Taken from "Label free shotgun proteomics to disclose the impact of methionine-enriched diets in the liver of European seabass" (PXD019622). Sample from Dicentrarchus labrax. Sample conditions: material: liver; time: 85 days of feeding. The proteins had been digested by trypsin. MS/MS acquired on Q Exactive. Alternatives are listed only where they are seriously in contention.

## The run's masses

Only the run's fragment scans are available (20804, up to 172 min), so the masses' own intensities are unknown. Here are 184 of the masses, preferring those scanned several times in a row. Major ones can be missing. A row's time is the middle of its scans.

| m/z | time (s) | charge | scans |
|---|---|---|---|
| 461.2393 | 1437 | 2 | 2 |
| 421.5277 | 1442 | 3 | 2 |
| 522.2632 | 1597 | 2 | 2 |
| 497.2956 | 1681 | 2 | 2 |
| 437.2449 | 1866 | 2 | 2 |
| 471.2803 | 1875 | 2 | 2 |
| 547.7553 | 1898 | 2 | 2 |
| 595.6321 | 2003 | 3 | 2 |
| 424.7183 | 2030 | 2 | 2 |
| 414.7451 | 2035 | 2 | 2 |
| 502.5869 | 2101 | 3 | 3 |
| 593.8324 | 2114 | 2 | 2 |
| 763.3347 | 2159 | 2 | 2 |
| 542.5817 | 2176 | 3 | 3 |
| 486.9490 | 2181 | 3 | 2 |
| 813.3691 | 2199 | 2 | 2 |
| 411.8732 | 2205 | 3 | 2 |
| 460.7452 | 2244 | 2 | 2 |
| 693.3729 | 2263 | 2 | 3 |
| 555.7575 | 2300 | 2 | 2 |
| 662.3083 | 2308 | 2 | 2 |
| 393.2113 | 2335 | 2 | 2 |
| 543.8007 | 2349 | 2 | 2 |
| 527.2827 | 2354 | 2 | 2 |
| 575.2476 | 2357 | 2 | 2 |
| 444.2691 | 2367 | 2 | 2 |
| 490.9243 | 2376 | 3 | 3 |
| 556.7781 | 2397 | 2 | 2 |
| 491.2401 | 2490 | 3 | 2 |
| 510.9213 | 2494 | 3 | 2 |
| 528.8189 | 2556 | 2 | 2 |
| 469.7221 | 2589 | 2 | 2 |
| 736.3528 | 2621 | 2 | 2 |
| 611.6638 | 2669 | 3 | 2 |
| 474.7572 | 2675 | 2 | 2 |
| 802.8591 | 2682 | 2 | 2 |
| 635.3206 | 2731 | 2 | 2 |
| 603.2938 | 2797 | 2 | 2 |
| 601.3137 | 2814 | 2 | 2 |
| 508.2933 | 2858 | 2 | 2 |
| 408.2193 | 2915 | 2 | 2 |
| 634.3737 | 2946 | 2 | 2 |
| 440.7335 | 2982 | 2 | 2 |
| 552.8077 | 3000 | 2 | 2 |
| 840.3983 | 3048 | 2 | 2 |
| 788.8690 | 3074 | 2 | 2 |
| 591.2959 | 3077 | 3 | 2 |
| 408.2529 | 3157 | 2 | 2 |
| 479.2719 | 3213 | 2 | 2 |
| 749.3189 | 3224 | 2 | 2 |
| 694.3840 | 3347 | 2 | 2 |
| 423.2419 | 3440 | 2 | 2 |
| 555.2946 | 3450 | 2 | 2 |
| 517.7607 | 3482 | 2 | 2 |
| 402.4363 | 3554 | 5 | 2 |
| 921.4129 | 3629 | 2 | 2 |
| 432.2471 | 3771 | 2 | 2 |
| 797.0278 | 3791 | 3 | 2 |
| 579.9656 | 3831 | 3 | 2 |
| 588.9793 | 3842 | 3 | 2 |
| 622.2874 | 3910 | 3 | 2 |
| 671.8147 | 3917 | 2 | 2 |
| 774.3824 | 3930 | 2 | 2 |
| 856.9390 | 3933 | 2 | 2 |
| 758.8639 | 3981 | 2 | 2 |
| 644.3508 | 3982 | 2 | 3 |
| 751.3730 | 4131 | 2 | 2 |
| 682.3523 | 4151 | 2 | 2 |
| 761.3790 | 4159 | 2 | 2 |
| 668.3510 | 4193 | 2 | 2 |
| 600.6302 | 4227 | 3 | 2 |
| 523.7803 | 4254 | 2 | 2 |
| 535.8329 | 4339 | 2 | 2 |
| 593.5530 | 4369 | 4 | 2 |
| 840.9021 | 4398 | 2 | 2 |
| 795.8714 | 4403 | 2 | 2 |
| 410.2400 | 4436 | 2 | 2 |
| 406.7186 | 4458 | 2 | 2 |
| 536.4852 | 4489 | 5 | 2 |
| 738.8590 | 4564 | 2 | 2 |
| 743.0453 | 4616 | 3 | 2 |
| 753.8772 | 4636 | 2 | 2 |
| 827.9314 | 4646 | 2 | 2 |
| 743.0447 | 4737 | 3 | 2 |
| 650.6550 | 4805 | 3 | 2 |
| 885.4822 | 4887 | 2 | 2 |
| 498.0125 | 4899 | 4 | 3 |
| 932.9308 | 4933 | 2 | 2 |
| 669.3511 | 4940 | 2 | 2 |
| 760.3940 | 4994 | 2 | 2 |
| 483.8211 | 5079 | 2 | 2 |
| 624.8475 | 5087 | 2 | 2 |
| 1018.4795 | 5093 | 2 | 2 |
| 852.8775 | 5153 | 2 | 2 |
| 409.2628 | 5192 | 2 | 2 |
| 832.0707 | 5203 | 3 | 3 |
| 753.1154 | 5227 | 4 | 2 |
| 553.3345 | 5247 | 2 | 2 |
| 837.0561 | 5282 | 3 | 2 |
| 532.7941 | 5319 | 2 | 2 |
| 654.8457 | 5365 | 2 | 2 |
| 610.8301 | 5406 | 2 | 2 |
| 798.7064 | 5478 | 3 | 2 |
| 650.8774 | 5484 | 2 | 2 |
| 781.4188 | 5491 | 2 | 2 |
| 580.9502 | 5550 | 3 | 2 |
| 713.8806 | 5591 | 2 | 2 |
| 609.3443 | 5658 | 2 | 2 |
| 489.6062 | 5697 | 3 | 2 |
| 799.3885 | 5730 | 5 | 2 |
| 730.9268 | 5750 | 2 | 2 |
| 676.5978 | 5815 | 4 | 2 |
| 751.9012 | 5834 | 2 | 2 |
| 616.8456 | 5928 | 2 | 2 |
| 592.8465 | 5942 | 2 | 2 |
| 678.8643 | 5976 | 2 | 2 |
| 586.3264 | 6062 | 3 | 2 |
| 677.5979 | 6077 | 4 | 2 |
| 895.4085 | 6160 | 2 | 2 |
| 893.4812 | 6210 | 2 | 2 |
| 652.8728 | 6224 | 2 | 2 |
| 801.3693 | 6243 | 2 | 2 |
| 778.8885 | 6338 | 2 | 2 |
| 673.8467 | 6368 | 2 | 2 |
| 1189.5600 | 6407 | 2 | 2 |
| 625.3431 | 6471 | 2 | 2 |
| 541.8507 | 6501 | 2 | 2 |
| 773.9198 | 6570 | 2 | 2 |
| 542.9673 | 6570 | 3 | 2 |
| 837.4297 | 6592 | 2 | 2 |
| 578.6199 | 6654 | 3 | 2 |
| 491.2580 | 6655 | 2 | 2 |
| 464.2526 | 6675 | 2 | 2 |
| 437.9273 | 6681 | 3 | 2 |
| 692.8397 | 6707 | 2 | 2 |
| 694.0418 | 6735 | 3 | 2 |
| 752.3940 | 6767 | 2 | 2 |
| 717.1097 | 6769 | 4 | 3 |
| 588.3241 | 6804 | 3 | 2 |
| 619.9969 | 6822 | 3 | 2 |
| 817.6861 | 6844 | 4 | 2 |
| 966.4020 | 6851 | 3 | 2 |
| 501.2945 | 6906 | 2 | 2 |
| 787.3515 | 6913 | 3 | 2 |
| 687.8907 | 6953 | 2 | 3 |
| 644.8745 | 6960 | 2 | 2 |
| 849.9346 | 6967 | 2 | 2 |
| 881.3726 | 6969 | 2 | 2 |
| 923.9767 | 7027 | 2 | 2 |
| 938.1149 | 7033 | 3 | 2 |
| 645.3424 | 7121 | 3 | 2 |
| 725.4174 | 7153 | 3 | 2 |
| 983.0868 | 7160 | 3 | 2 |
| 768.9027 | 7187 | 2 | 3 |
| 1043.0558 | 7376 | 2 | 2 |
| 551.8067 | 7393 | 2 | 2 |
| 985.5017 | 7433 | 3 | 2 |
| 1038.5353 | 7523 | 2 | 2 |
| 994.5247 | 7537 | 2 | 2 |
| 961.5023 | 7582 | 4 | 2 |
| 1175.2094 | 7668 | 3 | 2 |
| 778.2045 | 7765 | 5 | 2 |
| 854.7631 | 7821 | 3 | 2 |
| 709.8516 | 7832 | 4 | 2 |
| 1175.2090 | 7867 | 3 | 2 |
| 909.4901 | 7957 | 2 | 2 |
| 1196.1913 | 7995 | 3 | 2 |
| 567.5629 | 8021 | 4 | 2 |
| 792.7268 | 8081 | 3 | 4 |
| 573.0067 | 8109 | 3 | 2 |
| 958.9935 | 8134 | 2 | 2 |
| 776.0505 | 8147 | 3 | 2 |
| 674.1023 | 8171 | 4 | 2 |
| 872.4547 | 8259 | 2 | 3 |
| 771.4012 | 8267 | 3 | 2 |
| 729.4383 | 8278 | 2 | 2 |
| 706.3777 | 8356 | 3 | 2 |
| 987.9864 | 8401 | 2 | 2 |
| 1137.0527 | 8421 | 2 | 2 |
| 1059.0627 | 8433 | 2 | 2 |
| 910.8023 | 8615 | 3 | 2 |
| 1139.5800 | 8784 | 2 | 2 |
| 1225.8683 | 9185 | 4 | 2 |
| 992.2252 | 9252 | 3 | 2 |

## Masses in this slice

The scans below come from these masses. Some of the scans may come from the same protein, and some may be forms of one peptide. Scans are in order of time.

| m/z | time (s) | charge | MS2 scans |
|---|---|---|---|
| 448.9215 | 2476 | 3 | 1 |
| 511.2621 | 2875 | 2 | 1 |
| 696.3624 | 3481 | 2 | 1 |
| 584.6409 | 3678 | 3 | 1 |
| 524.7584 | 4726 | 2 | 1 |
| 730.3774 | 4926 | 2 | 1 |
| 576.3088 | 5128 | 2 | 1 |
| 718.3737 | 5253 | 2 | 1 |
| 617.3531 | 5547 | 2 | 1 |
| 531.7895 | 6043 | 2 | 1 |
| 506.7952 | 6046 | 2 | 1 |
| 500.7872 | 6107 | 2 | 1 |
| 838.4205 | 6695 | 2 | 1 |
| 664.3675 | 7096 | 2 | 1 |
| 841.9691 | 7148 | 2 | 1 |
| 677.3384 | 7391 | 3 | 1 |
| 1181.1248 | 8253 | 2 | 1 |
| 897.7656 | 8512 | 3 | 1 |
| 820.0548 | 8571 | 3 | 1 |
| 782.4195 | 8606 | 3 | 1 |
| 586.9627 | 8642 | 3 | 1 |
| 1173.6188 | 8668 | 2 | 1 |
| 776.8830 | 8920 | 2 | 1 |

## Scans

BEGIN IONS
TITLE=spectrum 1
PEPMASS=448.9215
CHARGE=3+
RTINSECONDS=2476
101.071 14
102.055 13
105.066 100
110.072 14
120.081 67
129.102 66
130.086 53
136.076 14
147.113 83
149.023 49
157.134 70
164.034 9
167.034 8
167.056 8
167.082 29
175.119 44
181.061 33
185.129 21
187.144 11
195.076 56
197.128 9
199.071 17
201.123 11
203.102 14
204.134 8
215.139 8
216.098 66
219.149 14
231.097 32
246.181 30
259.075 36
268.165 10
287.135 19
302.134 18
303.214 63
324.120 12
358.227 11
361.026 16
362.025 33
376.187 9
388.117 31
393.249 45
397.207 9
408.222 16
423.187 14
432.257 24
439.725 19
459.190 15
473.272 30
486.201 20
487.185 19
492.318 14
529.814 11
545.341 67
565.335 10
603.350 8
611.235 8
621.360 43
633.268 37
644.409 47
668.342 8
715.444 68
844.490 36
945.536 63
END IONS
What each peak is: y1 at 175.119; y2 at 303.214; y3 at 432.257; y4 at 545.341; y5 at 644.409; y6 at 715.444; y6++ at 358.227; y7 at 844.490; y8 at 945.536; y8++ at 473.272; y9++ at 529.814; y10++ at 565.335; b2 at 216.098; b3 at 287.135; b2-NH3 at 199.071; TEA internal at 302.134; Imm-Q at 101.071; Imm-E at 102.055
What it could be: {"SQAITEAVLEKR": 0.99}

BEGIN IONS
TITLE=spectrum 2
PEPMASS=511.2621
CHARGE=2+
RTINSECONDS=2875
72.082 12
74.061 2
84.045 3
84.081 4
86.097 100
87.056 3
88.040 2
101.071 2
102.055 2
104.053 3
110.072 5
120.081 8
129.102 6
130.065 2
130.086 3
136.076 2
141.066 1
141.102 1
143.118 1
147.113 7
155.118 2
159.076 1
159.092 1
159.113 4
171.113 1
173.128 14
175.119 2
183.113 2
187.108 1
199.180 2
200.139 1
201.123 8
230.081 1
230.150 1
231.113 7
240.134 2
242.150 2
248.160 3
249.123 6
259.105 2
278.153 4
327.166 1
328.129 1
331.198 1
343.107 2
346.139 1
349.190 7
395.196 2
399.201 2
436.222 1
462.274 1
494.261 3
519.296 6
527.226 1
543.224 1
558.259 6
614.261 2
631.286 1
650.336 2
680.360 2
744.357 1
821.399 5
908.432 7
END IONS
What each peak is: y1 at 147.113; y2 at 278.153; y3 at 349.190; y4 at 462.274; y5 at 519.296; y6 at 650.336; y8 at 821.399; y9 at 908.432; b2 at 201.123; y1-H2O at 129.102; y1-NH3 at 130.086; b2-H2O at 183.113; b3-H2O at 240.134; b6-NH3 at 543.224; a2 at 173.128; a3 at 230.150; GL-CO internal at 143.118; GL internal at 171.113; GLA internal at 242.150; SGN internal at 259.105; Imm-K-NH3 at 84.081; Imm-L/I at 86.097; Imm-N at 87.056; Imm-M at 104.053
What it could be: {"ISGNMGLAMK": 0.99}

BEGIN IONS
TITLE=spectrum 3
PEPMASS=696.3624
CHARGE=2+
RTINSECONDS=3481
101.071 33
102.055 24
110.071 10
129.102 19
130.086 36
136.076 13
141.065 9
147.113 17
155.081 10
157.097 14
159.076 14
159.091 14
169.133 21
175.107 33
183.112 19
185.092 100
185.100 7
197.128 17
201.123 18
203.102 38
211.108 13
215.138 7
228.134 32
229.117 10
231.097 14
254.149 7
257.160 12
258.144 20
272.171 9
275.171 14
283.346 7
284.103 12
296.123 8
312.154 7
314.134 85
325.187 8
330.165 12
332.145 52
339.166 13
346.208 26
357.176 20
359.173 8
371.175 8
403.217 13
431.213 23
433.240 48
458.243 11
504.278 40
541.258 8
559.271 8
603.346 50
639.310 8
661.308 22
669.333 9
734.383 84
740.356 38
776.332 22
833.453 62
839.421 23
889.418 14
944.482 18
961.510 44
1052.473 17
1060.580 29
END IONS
What each peak is: y1 at 147.113; y2 at 275.171; y3 at 346.208; y4 at 433.240; y5 at 504.278; y6 at 603.346; y7 at 734.383; y8 at 833.453; y9 at 961.510; y10 at 1060.580; b2 at 203.102; b3 at 332.145; b4 at 431.213; b5 at 559.271; y1-H2O at 129.102; y1-NH3 at 130.086; y2-H2O at 257.160; y2-NH3 at 258.144; y9-NH3 at 944.482; b2-H2O at 185.092; b3-H2O at 314.134; b5-H2O at 541.258; a2 at 175.107; a4 at 403.217; AS-H2O internal at 141.065; AS internal at 159.076; EV-CO internal at 201.123; EV-H2O internal at 211.108; VQ internal at 228.134; EV internal at 229.117; TE internal at 231.097; TEV-H2O internal at 312.154; TEV internal at 330.165; EVQ-H2O internal at 339.166; EVQ internal at 357.176; QVM internal at 359.173; VQVM internal at 458.243; Imm-Q at 101.071; Imm-E at 102.055
What it could be: {"TTEVQVMVASAQK": 0.99}

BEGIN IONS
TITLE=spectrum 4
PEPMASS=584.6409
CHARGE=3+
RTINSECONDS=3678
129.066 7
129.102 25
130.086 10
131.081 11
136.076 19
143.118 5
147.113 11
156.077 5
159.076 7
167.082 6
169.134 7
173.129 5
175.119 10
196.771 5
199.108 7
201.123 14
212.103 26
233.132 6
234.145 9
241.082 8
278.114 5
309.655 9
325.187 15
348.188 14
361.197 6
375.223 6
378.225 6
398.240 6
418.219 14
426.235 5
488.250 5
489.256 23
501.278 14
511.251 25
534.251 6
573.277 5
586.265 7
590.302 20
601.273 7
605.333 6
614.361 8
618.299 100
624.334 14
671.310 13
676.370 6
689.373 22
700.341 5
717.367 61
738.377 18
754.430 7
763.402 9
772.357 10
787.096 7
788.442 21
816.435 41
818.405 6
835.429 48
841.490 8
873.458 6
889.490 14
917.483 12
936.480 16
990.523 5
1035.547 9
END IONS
What each peak is: y1 at 147.113; y2 at 234.145; y3 at 348.188; y4 at 511.251; y5 at 624.334; y6 at 738.377; y7 at 835.429; y7++ at 418.219; y8 at 936.480; y9 at 1035.547; b3 at 361.197; b4 at 489.256; b5 at 618.299; b5++ at 309.655; b6 at 717.367; b7 at 816.435; b8 at 917.483; y1-H2O at 129.102; y1-NH3 at 130.086; y7-NH3 at 818.405; b5-NH3 at 601.273; b6-NH3 at 700.341; a5 at 590.302; a6 at 689.373; a7 at 788.442; a8 at 889.490; VT-CO internal at 173.129; TP internal at 199.108; VT internal at 201.123; PN internal at 212.103; YN internal at 278.114; PNI internal at 325.187; TPNI internal at 426.235; PNIY internal at 488.250; Imm-Y at 136.076
What it could be: {"RGFQEVVTPNIYNSK": 0.99}

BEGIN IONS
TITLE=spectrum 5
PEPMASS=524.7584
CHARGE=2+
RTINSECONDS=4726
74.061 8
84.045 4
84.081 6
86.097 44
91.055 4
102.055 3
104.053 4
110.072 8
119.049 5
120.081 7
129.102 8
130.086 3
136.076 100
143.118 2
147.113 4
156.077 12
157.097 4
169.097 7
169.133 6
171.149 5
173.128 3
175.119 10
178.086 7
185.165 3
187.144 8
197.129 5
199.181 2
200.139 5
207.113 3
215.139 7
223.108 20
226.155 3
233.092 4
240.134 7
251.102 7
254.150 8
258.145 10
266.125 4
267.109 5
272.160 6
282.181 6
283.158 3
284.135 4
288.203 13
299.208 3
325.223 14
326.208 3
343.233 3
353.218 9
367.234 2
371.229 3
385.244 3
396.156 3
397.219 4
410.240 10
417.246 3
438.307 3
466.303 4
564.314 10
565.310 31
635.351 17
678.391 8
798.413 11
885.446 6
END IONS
What each peak is: y1 at 175.119; y2 at 288.203; y3 at 417.246; y4 at 564.314; y5 at 635.351; y6 at 798.413; y7 at 885.446; b2 at 251.102; b2-H2O at 233.092; b3-H2O at 396.156; a2 at 223.108; Imm-E-H2O at 84.045; Imm-L/I at 86.097; Imm-E at 102.055; Imm-F at 120.081; Imm-Y at 136.076
What it could be: {"YSYAFELR": 0.99}

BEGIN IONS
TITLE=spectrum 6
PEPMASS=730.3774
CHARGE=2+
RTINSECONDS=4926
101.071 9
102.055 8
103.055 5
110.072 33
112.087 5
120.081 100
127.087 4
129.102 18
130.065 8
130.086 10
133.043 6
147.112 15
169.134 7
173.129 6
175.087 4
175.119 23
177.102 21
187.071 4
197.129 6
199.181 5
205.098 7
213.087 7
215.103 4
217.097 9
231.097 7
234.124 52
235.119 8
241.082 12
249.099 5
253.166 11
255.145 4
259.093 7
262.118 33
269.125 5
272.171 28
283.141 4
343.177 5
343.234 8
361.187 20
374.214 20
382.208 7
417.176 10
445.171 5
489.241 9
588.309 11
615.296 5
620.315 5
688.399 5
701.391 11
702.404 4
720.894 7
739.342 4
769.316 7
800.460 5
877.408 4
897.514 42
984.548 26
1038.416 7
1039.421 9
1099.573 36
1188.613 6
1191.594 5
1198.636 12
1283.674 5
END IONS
What each peak is: y1 at 175.119; y3 at 374.214; y4 at 489.241; y5 at 588.309; y6 at 701.391; y7 at 800.460; y8 at 897.514; y9 at 984.548; y10 at 1099.573; y11 at 1198.636; b2 at 262.118; b3 at 361.187; b3-H2O at 343.177; a2 at 234.124; PV-CO internal at 169.134; DA internal at 187.071; PV internal at 197.129; VD internal at 215.103; Imm-Q at 101.071; Imm-R-NH3 at 112.087; Imm-F at 120.081
What it could be: {"NFVDSPVIVDAQR": 0.99}

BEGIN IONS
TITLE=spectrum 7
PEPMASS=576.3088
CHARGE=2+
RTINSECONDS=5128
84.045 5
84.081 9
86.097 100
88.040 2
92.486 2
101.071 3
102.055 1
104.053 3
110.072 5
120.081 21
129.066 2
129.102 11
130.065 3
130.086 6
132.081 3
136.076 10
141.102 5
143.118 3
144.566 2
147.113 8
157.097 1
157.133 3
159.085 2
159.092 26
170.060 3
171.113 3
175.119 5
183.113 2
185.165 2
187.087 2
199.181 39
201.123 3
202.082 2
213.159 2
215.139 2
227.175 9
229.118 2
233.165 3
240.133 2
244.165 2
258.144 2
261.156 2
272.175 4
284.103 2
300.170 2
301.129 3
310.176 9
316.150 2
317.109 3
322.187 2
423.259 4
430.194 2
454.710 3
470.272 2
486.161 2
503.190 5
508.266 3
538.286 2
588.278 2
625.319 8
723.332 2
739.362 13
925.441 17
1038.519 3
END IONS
What each peak is: y1 at 147.113; y2 at 310.176; y3 at 423.259; y4 at 538.286; y5 at 625.319; y6 at 739.362; y7 at 925.441; y8 at 1038.519; b2 at 227.175; y1-H2O at 129.102; y1-NH3 at 130.086; y7-NH3++ at 454.710; a2 at 199.181; DI-CO internal at 201.123; NS internal at 202.082; DI internal at 229.118; LW-CO internal at 272.175; LW internal at 300.170; WN internal at 301.129; SDI internal at 316.150; NSD internal at 317.109; NSDI internal at 430.194; WNSD internal at 503.190; Imm-K-NH3 at 84.081; Imm-L/I at 86.097; Imm-D at 88.040; Imm-Y at 136.076; Imm-W at 159.092
What it could be: {"ILWNSDIYK": 0.99}

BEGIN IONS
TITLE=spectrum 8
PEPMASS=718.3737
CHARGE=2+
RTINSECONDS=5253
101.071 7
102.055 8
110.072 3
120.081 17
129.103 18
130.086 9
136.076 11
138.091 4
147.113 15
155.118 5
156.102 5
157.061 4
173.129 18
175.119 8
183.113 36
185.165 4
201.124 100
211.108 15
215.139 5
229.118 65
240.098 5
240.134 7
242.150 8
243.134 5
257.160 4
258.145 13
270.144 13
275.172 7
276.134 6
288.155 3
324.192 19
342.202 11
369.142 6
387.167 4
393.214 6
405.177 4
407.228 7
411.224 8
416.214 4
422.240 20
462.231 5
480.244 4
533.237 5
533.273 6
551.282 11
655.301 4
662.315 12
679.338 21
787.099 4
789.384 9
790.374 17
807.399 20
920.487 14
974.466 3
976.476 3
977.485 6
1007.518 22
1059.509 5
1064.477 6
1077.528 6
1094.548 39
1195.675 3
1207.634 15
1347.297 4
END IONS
What each peak is: y1 at 147.113; y2 at 275.172; y3 at 422.240; y4 at 551.282; y5 at 679.338; y6 at 807.399; y7 at 920.487; y8 at 1007.518; y9 at 1094.548; y10 at 1207.634; b2 at 229.118; b3 at 342.202; y1-H2O at 129.103; y1-NH3 at 130.086; y2-H2O at 257.160; y2-NH3 at 258.145; y4-H2O at 533.273; y5-NH3 at 662.315; y6-H2O at 789.384; y6-NH3 at 790.374; y9-NH3 at 1077.528; b2-H2O at 211.108; b3-H2O at 324.192; b4-H2O at 411.224; a1 at 102.055; a2 at 201.124; LQ internal at 242.150; LSS-H2O internal at 270.144; FQ internal at 276.134; LSS internal at 288.155; QEF-H2O internal at 387.167; QEF internal at 405.177; SSLQ internal at 416.214; QQEF internal at 533.237; Imm-Q at 101.071; Imm-F at 120.081
What it could be: {"EVLSSLQQEFQK": 0.99}

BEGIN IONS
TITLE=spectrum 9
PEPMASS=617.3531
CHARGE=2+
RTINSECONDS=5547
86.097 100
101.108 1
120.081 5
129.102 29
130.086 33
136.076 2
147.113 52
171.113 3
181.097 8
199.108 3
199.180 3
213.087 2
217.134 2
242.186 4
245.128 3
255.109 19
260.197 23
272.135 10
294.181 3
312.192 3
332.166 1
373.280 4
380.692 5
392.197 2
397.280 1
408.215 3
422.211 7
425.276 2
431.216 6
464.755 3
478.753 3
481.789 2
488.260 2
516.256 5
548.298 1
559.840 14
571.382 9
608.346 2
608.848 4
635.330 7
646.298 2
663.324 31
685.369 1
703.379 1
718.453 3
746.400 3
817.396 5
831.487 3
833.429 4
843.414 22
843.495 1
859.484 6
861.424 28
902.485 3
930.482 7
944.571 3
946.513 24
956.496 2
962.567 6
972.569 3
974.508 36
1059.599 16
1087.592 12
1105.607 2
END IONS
What each peak is: y1 at 147.113; y2 at 260.197; y3 at 373.280; y5 at 571.382; y6 at 718.453; y8 at 962.567; y8++ at 481.789; y9++ at 559.840; b2 at 272.135; b4 at 516.256; b5 at 663.324; b5++ at 332.166; b6++ at 380.692; b7 at 861.424; b7++ at 431.216; b8 at 974.508; b9 at 1087.592; y1-H2O at 129.102; y1-NH3 at 130.086; y2-H2O at 242.186; b2-NH3 at 255.109; b5-NH3 at 646.298; b7-H2O at 843.414; b7-H2O++ at 422.211; b8-H2O at 956.496; b8-H2O++ at 478.753; a4 at 488.260; a5 at 635.330; a7 at 833.429; a8 at 946.513; a9 at 1059.599; p-H2O++ at 608.346; PT-CO internal at 171.113; PT-H2O internal at 181.097; PT internal at 199.108; PF-CO internal at 217.134; PF internal at 245.128; PTL-H2O internal at 294.181; PTL internal at 312.192; PFF internal at 392.197; PTLI internal at 425.276; RPFF internal at 548.298; PFFPTL internal at 703.379; Imm-L/I at 86.097; Imm-K at 101.108; Imm-F at 120.081
What it could be: {"DRPFFPTLIK": 0.99}

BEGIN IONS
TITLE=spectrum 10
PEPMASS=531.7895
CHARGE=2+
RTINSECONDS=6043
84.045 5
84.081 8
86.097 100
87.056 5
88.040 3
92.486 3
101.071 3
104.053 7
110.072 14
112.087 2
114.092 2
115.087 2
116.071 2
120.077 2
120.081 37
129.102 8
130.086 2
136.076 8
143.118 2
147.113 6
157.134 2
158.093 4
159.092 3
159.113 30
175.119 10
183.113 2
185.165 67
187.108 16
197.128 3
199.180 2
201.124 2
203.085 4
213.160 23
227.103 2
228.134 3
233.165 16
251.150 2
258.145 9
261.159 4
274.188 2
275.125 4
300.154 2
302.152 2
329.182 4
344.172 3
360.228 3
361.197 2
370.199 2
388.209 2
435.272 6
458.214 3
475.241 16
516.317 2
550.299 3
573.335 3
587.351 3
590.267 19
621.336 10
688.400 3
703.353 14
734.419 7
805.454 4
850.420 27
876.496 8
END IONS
What each peak is: y1 at 175.119; y2 at 361.197; y3 at 475.241; y4 at 590.267; y5 at 703.353; y6 at 850.420; b2 at 213.160; b3 at 360.228; y1-NH3 at 158.093; y2-NH3 at 344.172; y3-NH3 at 458.214; a2 at 185.165; IF-CO internal at 233.165; IF internal at 261.159; Imm-L/I at 86.097; Imm-N at 87.056; Imm-D at 88.040; Imm-R-NH3 at 112.087; Imm-F at 120.081; Imm-W at 159.092
What it could be: {"VIFIDNWR": 0.99}
Another precursor seems to contribute: SVAAIADFIR (2+, m/z 531.80): b2 at 187.108; b3 at 258.145; b4 at 329.182; y3 at 435.272; y4 at 550.299; y5 at 621.336; y6 at 734.419; y7 at 805.454; y8 at 876.496

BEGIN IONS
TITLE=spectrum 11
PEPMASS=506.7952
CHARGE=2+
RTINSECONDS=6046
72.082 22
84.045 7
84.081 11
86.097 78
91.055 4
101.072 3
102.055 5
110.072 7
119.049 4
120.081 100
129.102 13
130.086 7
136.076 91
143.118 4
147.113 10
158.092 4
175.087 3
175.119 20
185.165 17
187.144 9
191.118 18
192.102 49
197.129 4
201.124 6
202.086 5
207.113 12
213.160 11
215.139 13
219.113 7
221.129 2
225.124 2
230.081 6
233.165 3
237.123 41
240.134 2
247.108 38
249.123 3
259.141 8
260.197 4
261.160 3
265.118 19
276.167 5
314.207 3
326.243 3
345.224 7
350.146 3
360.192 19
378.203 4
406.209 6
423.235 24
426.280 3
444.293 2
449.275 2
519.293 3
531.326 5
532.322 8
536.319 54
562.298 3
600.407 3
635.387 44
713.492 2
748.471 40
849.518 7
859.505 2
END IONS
What each peak is: y1 at 175.119; y2 at 276.167; y3 at 423.235; y4 at 536.319; y5 at 635.387; y6 at 748.471; y7 at 849.518; b2 at 265.118; b3 at 378.203; y1-NH3 at 158.092; y2-NH3 at 259.141; y3-NH3 at 406.209; y4-NH3 at 519.293; b2-H2O at 247.108; b3-H2O at 360.192; a2 at 237.123; LV-CO internal at 185.165; TL-CO internal at 187.144; TL-H2O internal at 197.129; LV internal at 213.160; TL internal at 215.139; FT-CO internal at 221.129; LF-CO internal at 233.165; FT internal at 249.123; LF internal at 261.160; TLV internal at 314.207; LVL internal at 326.243; Imm-V at 72.082; Imm-L/I at 86.097; Imm-F at 120.081; Imm-Y at 136.076
What it could be: {"YTLVLFTR": 0.99}

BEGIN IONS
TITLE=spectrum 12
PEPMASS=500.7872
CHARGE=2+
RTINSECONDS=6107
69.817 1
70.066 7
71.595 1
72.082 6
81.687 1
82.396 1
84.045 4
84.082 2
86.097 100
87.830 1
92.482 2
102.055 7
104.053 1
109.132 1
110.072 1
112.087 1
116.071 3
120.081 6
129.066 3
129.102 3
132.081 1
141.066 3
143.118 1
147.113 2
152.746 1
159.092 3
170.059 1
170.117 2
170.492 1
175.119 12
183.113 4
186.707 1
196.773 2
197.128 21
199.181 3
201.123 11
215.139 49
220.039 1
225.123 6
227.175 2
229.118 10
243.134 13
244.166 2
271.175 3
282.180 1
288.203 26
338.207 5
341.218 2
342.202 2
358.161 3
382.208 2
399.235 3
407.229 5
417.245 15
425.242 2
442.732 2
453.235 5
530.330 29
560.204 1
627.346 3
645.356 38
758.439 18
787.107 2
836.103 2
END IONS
What each peak is: y1 at 175.119; y2 at 288.203; y3 at 417.245; y4 at 530.330; y5 at 645.356; y6 at 758.439; b2 at 243.134; y2-NH3 at 271.175; y3-H2O at 399.235; y5-H2O at 627.346; b2-H2O at 225.123; b3-H2O at 338.207; b4-H2O at 453.235; a1 at 102.055; a2 at 215.139; LL-CO internal at 199.181; LD-CO internal at 201.123; LL internal at 227.175; LD internal at 229.118; LLD internal at 342.202; DLE internal at 358.161; Imm-E-H2O at 84.045; Imm-L/I at 86.097; Imm-R-NH3 at 112.087
What it could be: {"ELLDLELR": 0.99}

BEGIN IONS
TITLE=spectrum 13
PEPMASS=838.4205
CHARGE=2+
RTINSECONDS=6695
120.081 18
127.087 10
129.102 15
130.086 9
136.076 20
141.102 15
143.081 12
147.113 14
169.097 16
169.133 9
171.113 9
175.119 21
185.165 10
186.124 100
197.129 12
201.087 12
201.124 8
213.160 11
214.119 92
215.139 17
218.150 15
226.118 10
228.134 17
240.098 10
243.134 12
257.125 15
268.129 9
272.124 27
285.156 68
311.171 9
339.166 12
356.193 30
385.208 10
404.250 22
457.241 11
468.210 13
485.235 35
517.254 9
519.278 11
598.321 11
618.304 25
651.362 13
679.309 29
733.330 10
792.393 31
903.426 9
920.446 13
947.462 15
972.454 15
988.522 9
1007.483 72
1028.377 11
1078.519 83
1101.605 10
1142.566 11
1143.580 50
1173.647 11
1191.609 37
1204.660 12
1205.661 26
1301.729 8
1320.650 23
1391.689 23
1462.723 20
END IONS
What each peak is: y1 at 147.113; y2 at 218.150; y4 at 404.250; y5 at 519.278; y6 at 679.309; y7 at 792.393; y8 at 920.446; y9 at 1007.483; y10 at 1078.519; y11 at 1191.609; y12 at 1320.650; y13 at 1391.689; y14 at 1462.723; b2 at 214.119; b3 at 285.156; b4 at 356.193; b5 at 485.235; b6 at 598.321; y1-H2O at 129.102; y1-NH3 at 130.086; y2-NH3 at 201.124; y8-NH3 at 903.426; b3-NH3 at 268.129; b4-NH3 at 339.166; b5-NH3 at 468.210; a2 at 186.124; a5 at 457.241; AA internal at 143.081; VA internal at 171.113; AE internal at 201.087; EI-CO internal at 215.139; EI internal at 243.134; AAE internal at 272.124; AAEI internal at 385.208
What it could be: {"NVAAEIASQLC[Carbamidomethyl]DSVAK": 0.99}

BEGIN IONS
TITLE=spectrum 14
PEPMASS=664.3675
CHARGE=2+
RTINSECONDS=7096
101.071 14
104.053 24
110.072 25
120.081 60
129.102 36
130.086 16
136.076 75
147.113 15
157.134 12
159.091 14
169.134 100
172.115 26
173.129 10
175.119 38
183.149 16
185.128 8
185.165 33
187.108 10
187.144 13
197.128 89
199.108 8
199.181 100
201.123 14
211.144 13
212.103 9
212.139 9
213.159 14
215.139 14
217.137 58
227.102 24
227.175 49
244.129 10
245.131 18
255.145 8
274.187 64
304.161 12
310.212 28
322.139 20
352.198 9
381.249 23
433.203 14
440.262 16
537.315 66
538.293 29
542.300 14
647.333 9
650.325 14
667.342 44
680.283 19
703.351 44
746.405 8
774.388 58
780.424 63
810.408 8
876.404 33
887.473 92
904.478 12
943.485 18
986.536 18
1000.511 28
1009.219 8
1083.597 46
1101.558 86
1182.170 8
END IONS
What each peak is: y1 at 175.119; y4 at 538.293; y5 at 667.342; y6 at 780.424; y7 at 943.485; y8 at 1000.511; y9 at 1101.558; b2 at 227.175; b3-H2O at 310.212; a2 at 199.181; TGY internal at 322.139; Imm-Y at 136.076
What it could be: {"LLTGYLEYLSR": 0.99}

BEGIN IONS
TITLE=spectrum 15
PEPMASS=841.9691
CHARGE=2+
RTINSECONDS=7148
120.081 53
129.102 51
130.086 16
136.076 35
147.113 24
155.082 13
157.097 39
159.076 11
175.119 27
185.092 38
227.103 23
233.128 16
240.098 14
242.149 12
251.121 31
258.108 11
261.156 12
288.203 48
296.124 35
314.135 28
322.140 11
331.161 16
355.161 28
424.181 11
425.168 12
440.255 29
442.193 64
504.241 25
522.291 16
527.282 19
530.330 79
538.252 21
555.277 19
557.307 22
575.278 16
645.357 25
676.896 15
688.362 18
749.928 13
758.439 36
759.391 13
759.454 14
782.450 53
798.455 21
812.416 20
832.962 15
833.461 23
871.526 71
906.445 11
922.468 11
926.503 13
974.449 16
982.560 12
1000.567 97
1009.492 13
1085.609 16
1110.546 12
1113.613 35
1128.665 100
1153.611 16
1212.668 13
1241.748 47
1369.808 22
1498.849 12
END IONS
Relative to scan 12, the neutral mass is about 682.36 Da heavier. The peaks in common include that scan's y1, y2, y4, y5 and y6.
What each peak is: y1 at 175.119; y2 at 288.203; y4 at 530.330; y5 at 645.357; y6 at 758.439; y7 at 871.526; y8 at 1000.567; y9 at 1128.665; y10 at 1241.748; y11 at 1369.808; y12 at 1498.849; y12++ at 749.928; y13++ at 798.455; b2 at 185.092; b3 at 314.135; b4 at 442.193; b5 at 555.277; b7 at 812.416; b10 at 1153.611; y8-H2O at 982.560; y11-NH3++ at 676.896; b3-H2O at 296.124; b4-H2O at 424.181; b4-NH3 at 425.168; b5-NH3 at 538.252; a2 at 157.097; a5 at 527.282; p-H2O++ at 832.962; p-NH3++ at 833.461; PE internal at 227.103; EQ-H2O internal at 240.098; QL internal at 242.149; EQ internal at 258.108; PEQ internal at 355.161
What it could be: {"SPEQLKELLDLELR": 0.99}
Another precursor seems to contribute: RLPSLTNPYAVAMTSYALANENK (3+, m/z 842.10): y1 at 147.113; y2 at 261.156; y4 at 504.241; y5 at 575.278; y6 at 688.362; b7 at 782.450; y8 at 922.468; y9 at 1009.492; y10 at 1110.546; b10 at 1113.613; b11 at 1212.668

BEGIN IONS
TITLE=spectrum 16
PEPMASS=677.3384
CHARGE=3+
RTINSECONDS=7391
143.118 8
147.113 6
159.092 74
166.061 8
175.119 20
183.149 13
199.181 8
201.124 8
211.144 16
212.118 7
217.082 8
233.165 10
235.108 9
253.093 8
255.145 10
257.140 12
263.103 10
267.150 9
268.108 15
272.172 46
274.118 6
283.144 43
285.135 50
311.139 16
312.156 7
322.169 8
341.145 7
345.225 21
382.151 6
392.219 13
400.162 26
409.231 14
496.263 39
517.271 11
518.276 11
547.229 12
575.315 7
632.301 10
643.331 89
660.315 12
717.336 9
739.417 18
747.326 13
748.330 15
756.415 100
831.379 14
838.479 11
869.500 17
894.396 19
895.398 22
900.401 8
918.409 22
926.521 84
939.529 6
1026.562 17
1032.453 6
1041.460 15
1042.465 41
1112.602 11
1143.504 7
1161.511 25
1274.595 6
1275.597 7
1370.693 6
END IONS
What each peak is: y1 at 175.119; y2 at 272.172; y3 at 409.231; y4 at 496.263; y5 at 643.331; y5++ at 322.169; y6 at 756.415; y7 at 869.500; y8 at 926.521; y9 at 1112.602; y12 at 1370.693; b2 at 285.135; b3 at 400.162; b4 at 547.229; b4++ at 274.118; b5 at 660.315; b6 at 717.336; b7 at 831.379; b8 at 918.409; b10 at 1161.511; b11 at 1274.595; y2-NH3 at 255.145; b3-H2O at 382.151; b8-H2O at 900.401; b10-H2O at 1143.504; a2 at 257.140; FS internal at 235.108; HD internal at 253.093; DF internal at 263.103; Imm-W at 159.092; b11 isotope at 1275.597
What it could be: {"FHDFLGNSWGILFSHPR": 0.99}

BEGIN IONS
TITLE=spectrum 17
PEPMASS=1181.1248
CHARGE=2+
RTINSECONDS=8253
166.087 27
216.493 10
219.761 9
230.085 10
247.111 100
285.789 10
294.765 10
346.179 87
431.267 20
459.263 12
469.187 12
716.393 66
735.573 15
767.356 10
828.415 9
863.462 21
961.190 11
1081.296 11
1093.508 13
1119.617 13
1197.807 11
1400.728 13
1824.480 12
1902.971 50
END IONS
What each peak is: y7 at 716.393; y8 at 863.462; y19 at 1902.971; b2 at 247.111; b3 at 346.179; b4 at 459.263; a4 at 431.267
What it could be: {"VM[Oxidation]VIPSLSEAEAAALFPNGVTTK": 0.60}

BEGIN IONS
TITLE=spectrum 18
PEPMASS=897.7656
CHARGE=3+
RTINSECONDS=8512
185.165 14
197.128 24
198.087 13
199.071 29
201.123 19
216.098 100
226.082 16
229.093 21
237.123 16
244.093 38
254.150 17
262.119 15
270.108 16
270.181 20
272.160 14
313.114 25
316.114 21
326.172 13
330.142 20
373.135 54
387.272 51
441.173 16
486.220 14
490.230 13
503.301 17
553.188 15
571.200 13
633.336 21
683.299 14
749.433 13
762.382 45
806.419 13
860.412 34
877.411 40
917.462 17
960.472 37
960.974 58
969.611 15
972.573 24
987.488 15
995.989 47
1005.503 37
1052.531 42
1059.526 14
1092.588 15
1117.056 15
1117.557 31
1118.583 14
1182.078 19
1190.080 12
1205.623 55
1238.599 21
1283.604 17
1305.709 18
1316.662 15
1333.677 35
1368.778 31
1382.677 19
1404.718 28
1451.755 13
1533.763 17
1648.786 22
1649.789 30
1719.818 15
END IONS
What each peak is: y3 at 387.272; y5 at 633.336; y6 at 762.382; y7 at 877.411; y8 at 1005.503; y9 at 1118.583; y10 at 1205.623; y11 at 1333.677; y12 at 1404.718; y13 at 1533.763; y14 at 1648.786; y15 at 1719.818; y15++ at 860.412; y17++ at 960.472; y18++ at 995.989; y19++ at 1052.531; y20++ at 1117.056; y22++ at 1238.599; b2 at 216.098; b3 at 330.142; y8-H2O at 987.488; y11-NH3 at 1316.662; b2-H2O at 198.087; b2-NH3 at 199.071; b3-NH3 at 313.114; b4-H2O at 441.173; b5-NH3 at 571.200; b6-H2O at 683.299; SL internal at 201.123; NE-H2O internal at 226.082; NE internal at 244.093; LAS-H2O internal at 254.150; LAS internal at 272.160; ADE internal at 316.114; NEE internal at 373.135; NEEL internal at 486.220; y17++ isotope at 960.974; y20++ isotope at 1117.557; y14 isotope at 1649.789
What it could be: {"SQNEELASLADEAQSLKDEMDVLR": 0.99}

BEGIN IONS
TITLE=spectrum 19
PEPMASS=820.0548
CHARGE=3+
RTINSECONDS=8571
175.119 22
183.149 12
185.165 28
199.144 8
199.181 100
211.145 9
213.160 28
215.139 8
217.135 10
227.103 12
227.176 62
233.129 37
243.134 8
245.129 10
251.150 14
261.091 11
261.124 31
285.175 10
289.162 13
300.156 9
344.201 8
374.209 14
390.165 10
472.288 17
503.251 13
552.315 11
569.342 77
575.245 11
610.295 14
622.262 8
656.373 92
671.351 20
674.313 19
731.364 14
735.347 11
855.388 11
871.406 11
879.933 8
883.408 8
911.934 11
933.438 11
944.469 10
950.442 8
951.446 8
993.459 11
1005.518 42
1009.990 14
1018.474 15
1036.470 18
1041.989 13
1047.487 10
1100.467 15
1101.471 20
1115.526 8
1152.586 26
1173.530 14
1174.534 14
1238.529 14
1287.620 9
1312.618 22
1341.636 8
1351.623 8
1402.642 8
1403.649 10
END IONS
What each peak is: y1 at 175.119; y4 at 472.288; y5 at 569.342; y5++ at 285.175; y6 at 656.373; y8 at 1005.518; y9 at 1152.586; y10 at 1312.618; y16++ at 993.459; b2 at 213.160; b3 at 344.201; b8 at 933.438; b9 at 1047.487; y5-NH3 at 552.315; y14-H2O++ at 871.406; a2 at 185.165; PEY internal at 390.165; PEYAN internal at 575.245; PEYANV internal at 674.313
What it could be: {"LVMEPEYANVC[Carbamidomethyl]FWYSPPSLR": 0.99}

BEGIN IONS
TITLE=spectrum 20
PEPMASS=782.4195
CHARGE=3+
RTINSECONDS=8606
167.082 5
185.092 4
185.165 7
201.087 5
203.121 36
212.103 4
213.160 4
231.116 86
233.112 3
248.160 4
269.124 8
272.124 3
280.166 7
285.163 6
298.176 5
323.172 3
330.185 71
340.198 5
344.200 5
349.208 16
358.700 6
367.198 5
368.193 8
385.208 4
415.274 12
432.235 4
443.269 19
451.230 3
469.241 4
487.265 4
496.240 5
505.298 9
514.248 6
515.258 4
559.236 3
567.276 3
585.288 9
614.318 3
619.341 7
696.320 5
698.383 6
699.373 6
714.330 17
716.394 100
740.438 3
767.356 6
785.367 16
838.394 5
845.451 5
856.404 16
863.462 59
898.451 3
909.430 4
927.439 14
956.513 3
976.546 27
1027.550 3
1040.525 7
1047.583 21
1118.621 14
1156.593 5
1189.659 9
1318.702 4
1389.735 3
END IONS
What each peak is: y2 at 248.160; y3 at 349.208; y5 at 505.298; y6 at 619.341; y7 at 716.394; y7++ at 358.700; y8 at 863.462; y8++ at 432.235; y9 at 976.546; y10 at 1047.583; y11 at 1118.621; y12 at 1189.659; y13 at 1318.702; y14 at 1389.735; b2 at 231.116; b3 at 330.185; b4 at 443.269; b7 at 740.438; b9 at 956.513; b10 at 1027.550; b11 at 1156.593; y7-H2O at 698.383; y7-NH3 at 699.373; y8-H2O at 845.451; a2 at 203.121; a4 at 415.274; PS-H2O internal at 167.082; PS internal at 185.092; VI-CO internal at 185.165; EA internal at 201.087; PN internal at 212.103; VI internal at 213.160; PNG internal at 269.124; AEA internal at 272.124; IPS-H2O internal at 280.166; IPS internal at 298.176; MVI internal at 344.200; PNGV internal at 368.193; PSLS internal at 385.208; PNGVT internal at 469.241; PSLSE internal at 514.248; PSLSEA internal at 585.288
What it could be: {"VMVIPSLSEAEAAALFPNGVTTK": 0.99}

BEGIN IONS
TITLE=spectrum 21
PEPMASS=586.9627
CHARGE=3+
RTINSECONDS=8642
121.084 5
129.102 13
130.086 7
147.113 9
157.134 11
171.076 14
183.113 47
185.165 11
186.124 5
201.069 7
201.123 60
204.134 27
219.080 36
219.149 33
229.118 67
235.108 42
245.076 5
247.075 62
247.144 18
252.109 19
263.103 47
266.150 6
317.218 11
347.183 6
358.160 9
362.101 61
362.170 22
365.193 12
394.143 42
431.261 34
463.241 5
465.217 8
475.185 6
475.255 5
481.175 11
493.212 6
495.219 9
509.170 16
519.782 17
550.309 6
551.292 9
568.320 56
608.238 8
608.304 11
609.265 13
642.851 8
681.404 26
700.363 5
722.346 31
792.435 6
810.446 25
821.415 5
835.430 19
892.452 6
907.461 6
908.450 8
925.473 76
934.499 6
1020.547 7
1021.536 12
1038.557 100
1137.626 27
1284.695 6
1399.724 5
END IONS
What each peak is: y1 at 147.113; y2 at 204.134; y3 at 317.218; y4 at 431.261; y5 at 568.320; y6 at 681.404; y7 at 810.446; y8 at 925.473; y8++ at 463.241; y9 at 1038.557; y9++ at 519.782; y10 at 1137.626; y11 at 1284.695; y11++ at 642.851; y12 at 1399.724; y12++ at 700.363; b2 at 229.118; b4 at 475.185; y1-H2O at 129.102; y1-NH3 at 130.086; y2-H2O at 186.124; y5-NH3 at 551.292; y7-H2O at 792.435; y8-H2O at 907.461; y8-NH3 at 908.450; y9-H2O at 1020.547; y9-NH3 at 1021.536; a2 at 201.123; DM-CO internal at 219.080; FV-CO internal at 219.149; DF-CO internal at 235.108; DE internal at 245.076; DM internal at 247.075; FV internal at 247.144; HN internal at 252.109; DF internal at 263.103; LDE internal at 358.160; DMD internal at 362.101; DFV internal at 362.170; IHN internal at 365.193; MDF internal at 394.143; DFVL internal at 475.255; MDFV internal at 493.212; DEIH internal at 495.219; DMDF internal at 509.170
What it could be: {"LDMDFVLDEIHNLGK": 0.99}

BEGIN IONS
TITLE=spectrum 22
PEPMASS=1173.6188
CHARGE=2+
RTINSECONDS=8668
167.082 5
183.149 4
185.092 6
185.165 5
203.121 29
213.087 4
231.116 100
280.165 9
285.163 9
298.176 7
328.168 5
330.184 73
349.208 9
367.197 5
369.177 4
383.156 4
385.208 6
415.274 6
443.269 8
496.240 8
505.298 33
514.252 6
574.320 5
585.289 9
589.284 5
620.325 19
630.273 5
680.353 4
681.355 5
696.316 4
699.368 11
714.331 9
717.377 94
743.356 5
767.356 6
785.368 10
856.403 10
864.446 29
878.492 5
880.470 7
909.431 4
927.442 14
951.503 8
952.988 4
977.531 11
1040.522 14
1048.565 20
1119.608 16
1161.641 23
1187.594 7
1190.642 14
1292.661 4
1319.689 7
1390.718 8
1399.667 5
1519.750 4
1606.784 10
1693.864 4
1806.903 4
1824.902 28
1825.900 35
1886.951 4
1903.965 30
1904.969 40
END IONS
Compared with scan 20, the neutral mass is about 0.99 Da heavier. Shared peaks include scan 20's b2, b3, b4, y3 and y5. Shifted by that mass: that scan's y6 to 620.325, y7 to 717.377, y8 to 864.446, y9 to 977.531, y10 to 1048.565.
What each peak is: y3 at 349.208; y5 at 505.298; y6 at 620.325; y7 at 717.377; y8 at 864.446; y9 at 977.531; y10 at 1048.565; y11 at 1119.608; y12 at 1190.642; y13 at 1319.689; y14 at 1390.718; y15 at 1519.750; y16 at 1606.784; y18 at 1806.903; y19 at 1903.965; b2 at 231.116; b3 at 330.184; b4 at 443.269; y7-H2O at 699.368; y19-NH3 at 1886.951; b18-NH3 at 1824.902; a2 at 203.121; a4 at 415.274; PS-H2O internal at 167.082; PS internal at 185.092; PN[Deamidated] internal at 213.087; IPS-H2O internal at 280.165; IPS internal at 298.176; PN[Deamidated]GV internal at 369.177; PSLS internal at 385.208; PSLSE internal at 514.252; PSLSEA internal at 585.289; b18-NH3 isotope at 1825.900; y19 isotope at 1904.969
What it could be: {"VMVIPSLSEAEAAALFPN[Deamidated]GVTTK": 0.99}

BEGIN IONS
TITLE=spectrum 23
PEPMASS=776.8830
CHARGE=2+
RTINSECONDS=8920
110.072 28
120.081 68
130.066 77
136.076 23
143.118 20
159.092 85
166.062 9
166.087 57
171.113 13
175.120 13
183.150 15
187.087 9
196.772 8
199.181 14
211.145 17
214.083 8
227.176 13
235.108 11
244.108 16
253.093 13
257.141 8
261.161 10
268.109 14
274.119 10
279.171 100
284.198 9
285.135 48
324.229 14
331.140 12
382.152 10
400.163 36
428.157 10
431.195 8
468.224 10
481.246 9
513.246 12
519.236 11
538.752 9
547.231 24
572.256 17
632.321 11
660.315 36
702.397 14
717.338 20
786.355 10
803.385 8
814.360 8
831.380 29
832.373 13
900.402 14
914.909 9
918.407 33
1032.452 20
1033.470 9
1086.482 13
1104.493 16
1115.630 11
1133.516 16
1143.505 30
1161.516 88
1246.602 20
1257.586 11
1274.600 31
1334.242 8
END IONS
Against scan 16, the neutral mass is about 477.24 Da lighter. Shared peaks include that scan's b3, b4, b5, b6, b7, b8, b10 and b11. Shifted by that mass: scan 16's y5 to 166.087 (y1 here), y6 to 279.171 (y2 here).
What each peak is: y1 at 166.087; y2 at 279.171; b2 at 285.135; b3 at 400.163; b4 at 547.231; b5 at 660.315; b6 at 717.338; b7 at 831.380; b8 at 918.407; b9 at 1104.493; b10 at 1161.516; b11 at 1274.600; y2-H2O at 261.161; b3-H2O at 382.152; b7-NH3 at 814.360; b8-H2O at 900.402; b9-H2O at 1086.482; b10-H2O at 1143.505; b10-H2O++ at 572.256; a2 at 257.141; a4 at 519.236; a5 at 632.321; a7 at 803.385; a10 at 1133.516; a11 at 1246.602; LG-CO internal at 143.118; LG internal at 171.113; IL-CO internal at 199.181; IL internal at 227.176; WG internal at 244.108; HD internal at 253.093; SW internal at 274.119; GIL internal at 284.198; SWG internal at 331.140; HDFL internal at 513.246; Imm-H at 110.072; Imm-F at 120.081; Imm-W at 159.092
What it could be: {"FHDFLGNSWGILF": 0.99}

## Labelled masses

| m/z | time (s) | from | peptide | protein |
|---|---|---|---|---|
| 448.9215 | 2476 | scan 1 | SQAITEAVLEKR | col6a1 |
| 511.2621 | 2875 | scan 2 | ISGNMGLAMK | scp2a |
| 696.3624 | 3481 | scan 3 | TTEVQVMVASAQK | hars |
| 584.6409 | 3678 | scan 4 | RGFQEVVTPNIYNSK | threonine--tRNA ligase (A0A8C4H8M9) |
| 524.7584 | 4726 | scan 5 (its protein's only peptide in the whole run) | YSYAFELR | Peptidase M14 domain-containing protein (A0A8C4NMP5) (rests on one peptide) |
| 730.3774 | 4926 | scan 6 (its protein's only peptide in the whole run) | NFVDSPVIVDAQR | gba1 (rests on one peptide) |
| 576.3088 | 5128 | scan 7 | ILWNSDIYK | tmlhe |
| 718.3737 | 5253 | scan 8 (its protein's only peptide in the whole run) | EVLSSLQQEFQK | pfdn6 (rests on one peptide) |
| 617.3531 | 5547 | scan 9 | DRPFFPTLIK | Nucleoside diphosphate kinase (A0A8C4GH80) |
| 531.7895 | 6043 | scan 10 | VIFIDNWR | tmlhe |
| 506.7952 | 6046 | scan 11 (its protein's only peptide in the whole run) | YTLVLFTR | Zgc:171452 (A0A8P4KEL4) (rests on one peptide) |
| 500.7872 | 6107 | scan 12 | ELLDLELR | Glutamate decarboxylase-like protein 1 (A0A8C4ERH6) |
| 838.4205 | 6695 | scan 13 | NVAAEIASQLC[Carbamidomethyl]DSVAK | srpra |
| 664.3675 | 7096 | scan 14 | LLTGYLEYLSR | KYNU |
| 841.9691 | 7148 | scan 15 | SPEQLKELLDLELR | Glutamate decarboxylase-like protein 1 (A0A8C4ERH6) |
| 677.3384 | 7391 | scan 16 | FHDFLGNSWGILFSHPR | prdx6 |
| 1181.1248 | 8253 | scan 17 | VM[Oxidation]VIPSLSEAEAAALFPNGVTTK (uncertain) | prdx6, if the peptide is right |
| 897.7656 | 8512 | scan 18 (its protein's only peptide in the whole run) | SQNEELASLADEAQSLKDEMDVLR | hook3 (rests on one peptide) |
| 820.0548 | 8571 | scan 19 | LVMEPEYANVC[Carbamidomethyl]FWYSPPSLR | Glutamate decarboxylase-like protein 1 (A0A8C4ERH6) |
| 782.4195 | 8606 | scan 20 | VMVIPSLSEAEAAALFPNGVTTK | prdx6 |
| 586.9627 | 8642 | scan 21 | LDMDFVLDEIHNLGK | Glutamate decarboxylase-like protein 1 (A0A8C4ERH6) |
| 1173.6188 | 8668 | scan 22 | VMVIPSLSEAEAAALFPN[Deamidated]GVTTK | prdx6 |
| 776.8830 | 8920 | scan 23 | FHDFLGNSWGILF | prdx6 |

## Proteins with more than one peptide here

- Scans 7 and 10: 2 peptides of Trimethyllysine dioxygenase, mitochondrial (tmlhe, A0A8P4FWU6). These scans cover residues 137-145 and 366-373 of its 408 residues.
- Scans 12, 15, 19 and 21: 4 peptides of Glutamate decarboxylase-like protein 1 (LOC127367357, A0A8C4ERH6). These scans cover residues 51-64, 407-426 and 481-495 of its 497 residues.
- Scans 16, 20, 22 and 23: 3 peptides of Peroxiredoxin-6 (prdx6, A0A8P4KPD6). These scans cover residues 24-40 and 185-207 of its 221 residues. Scan 17 may belong here too.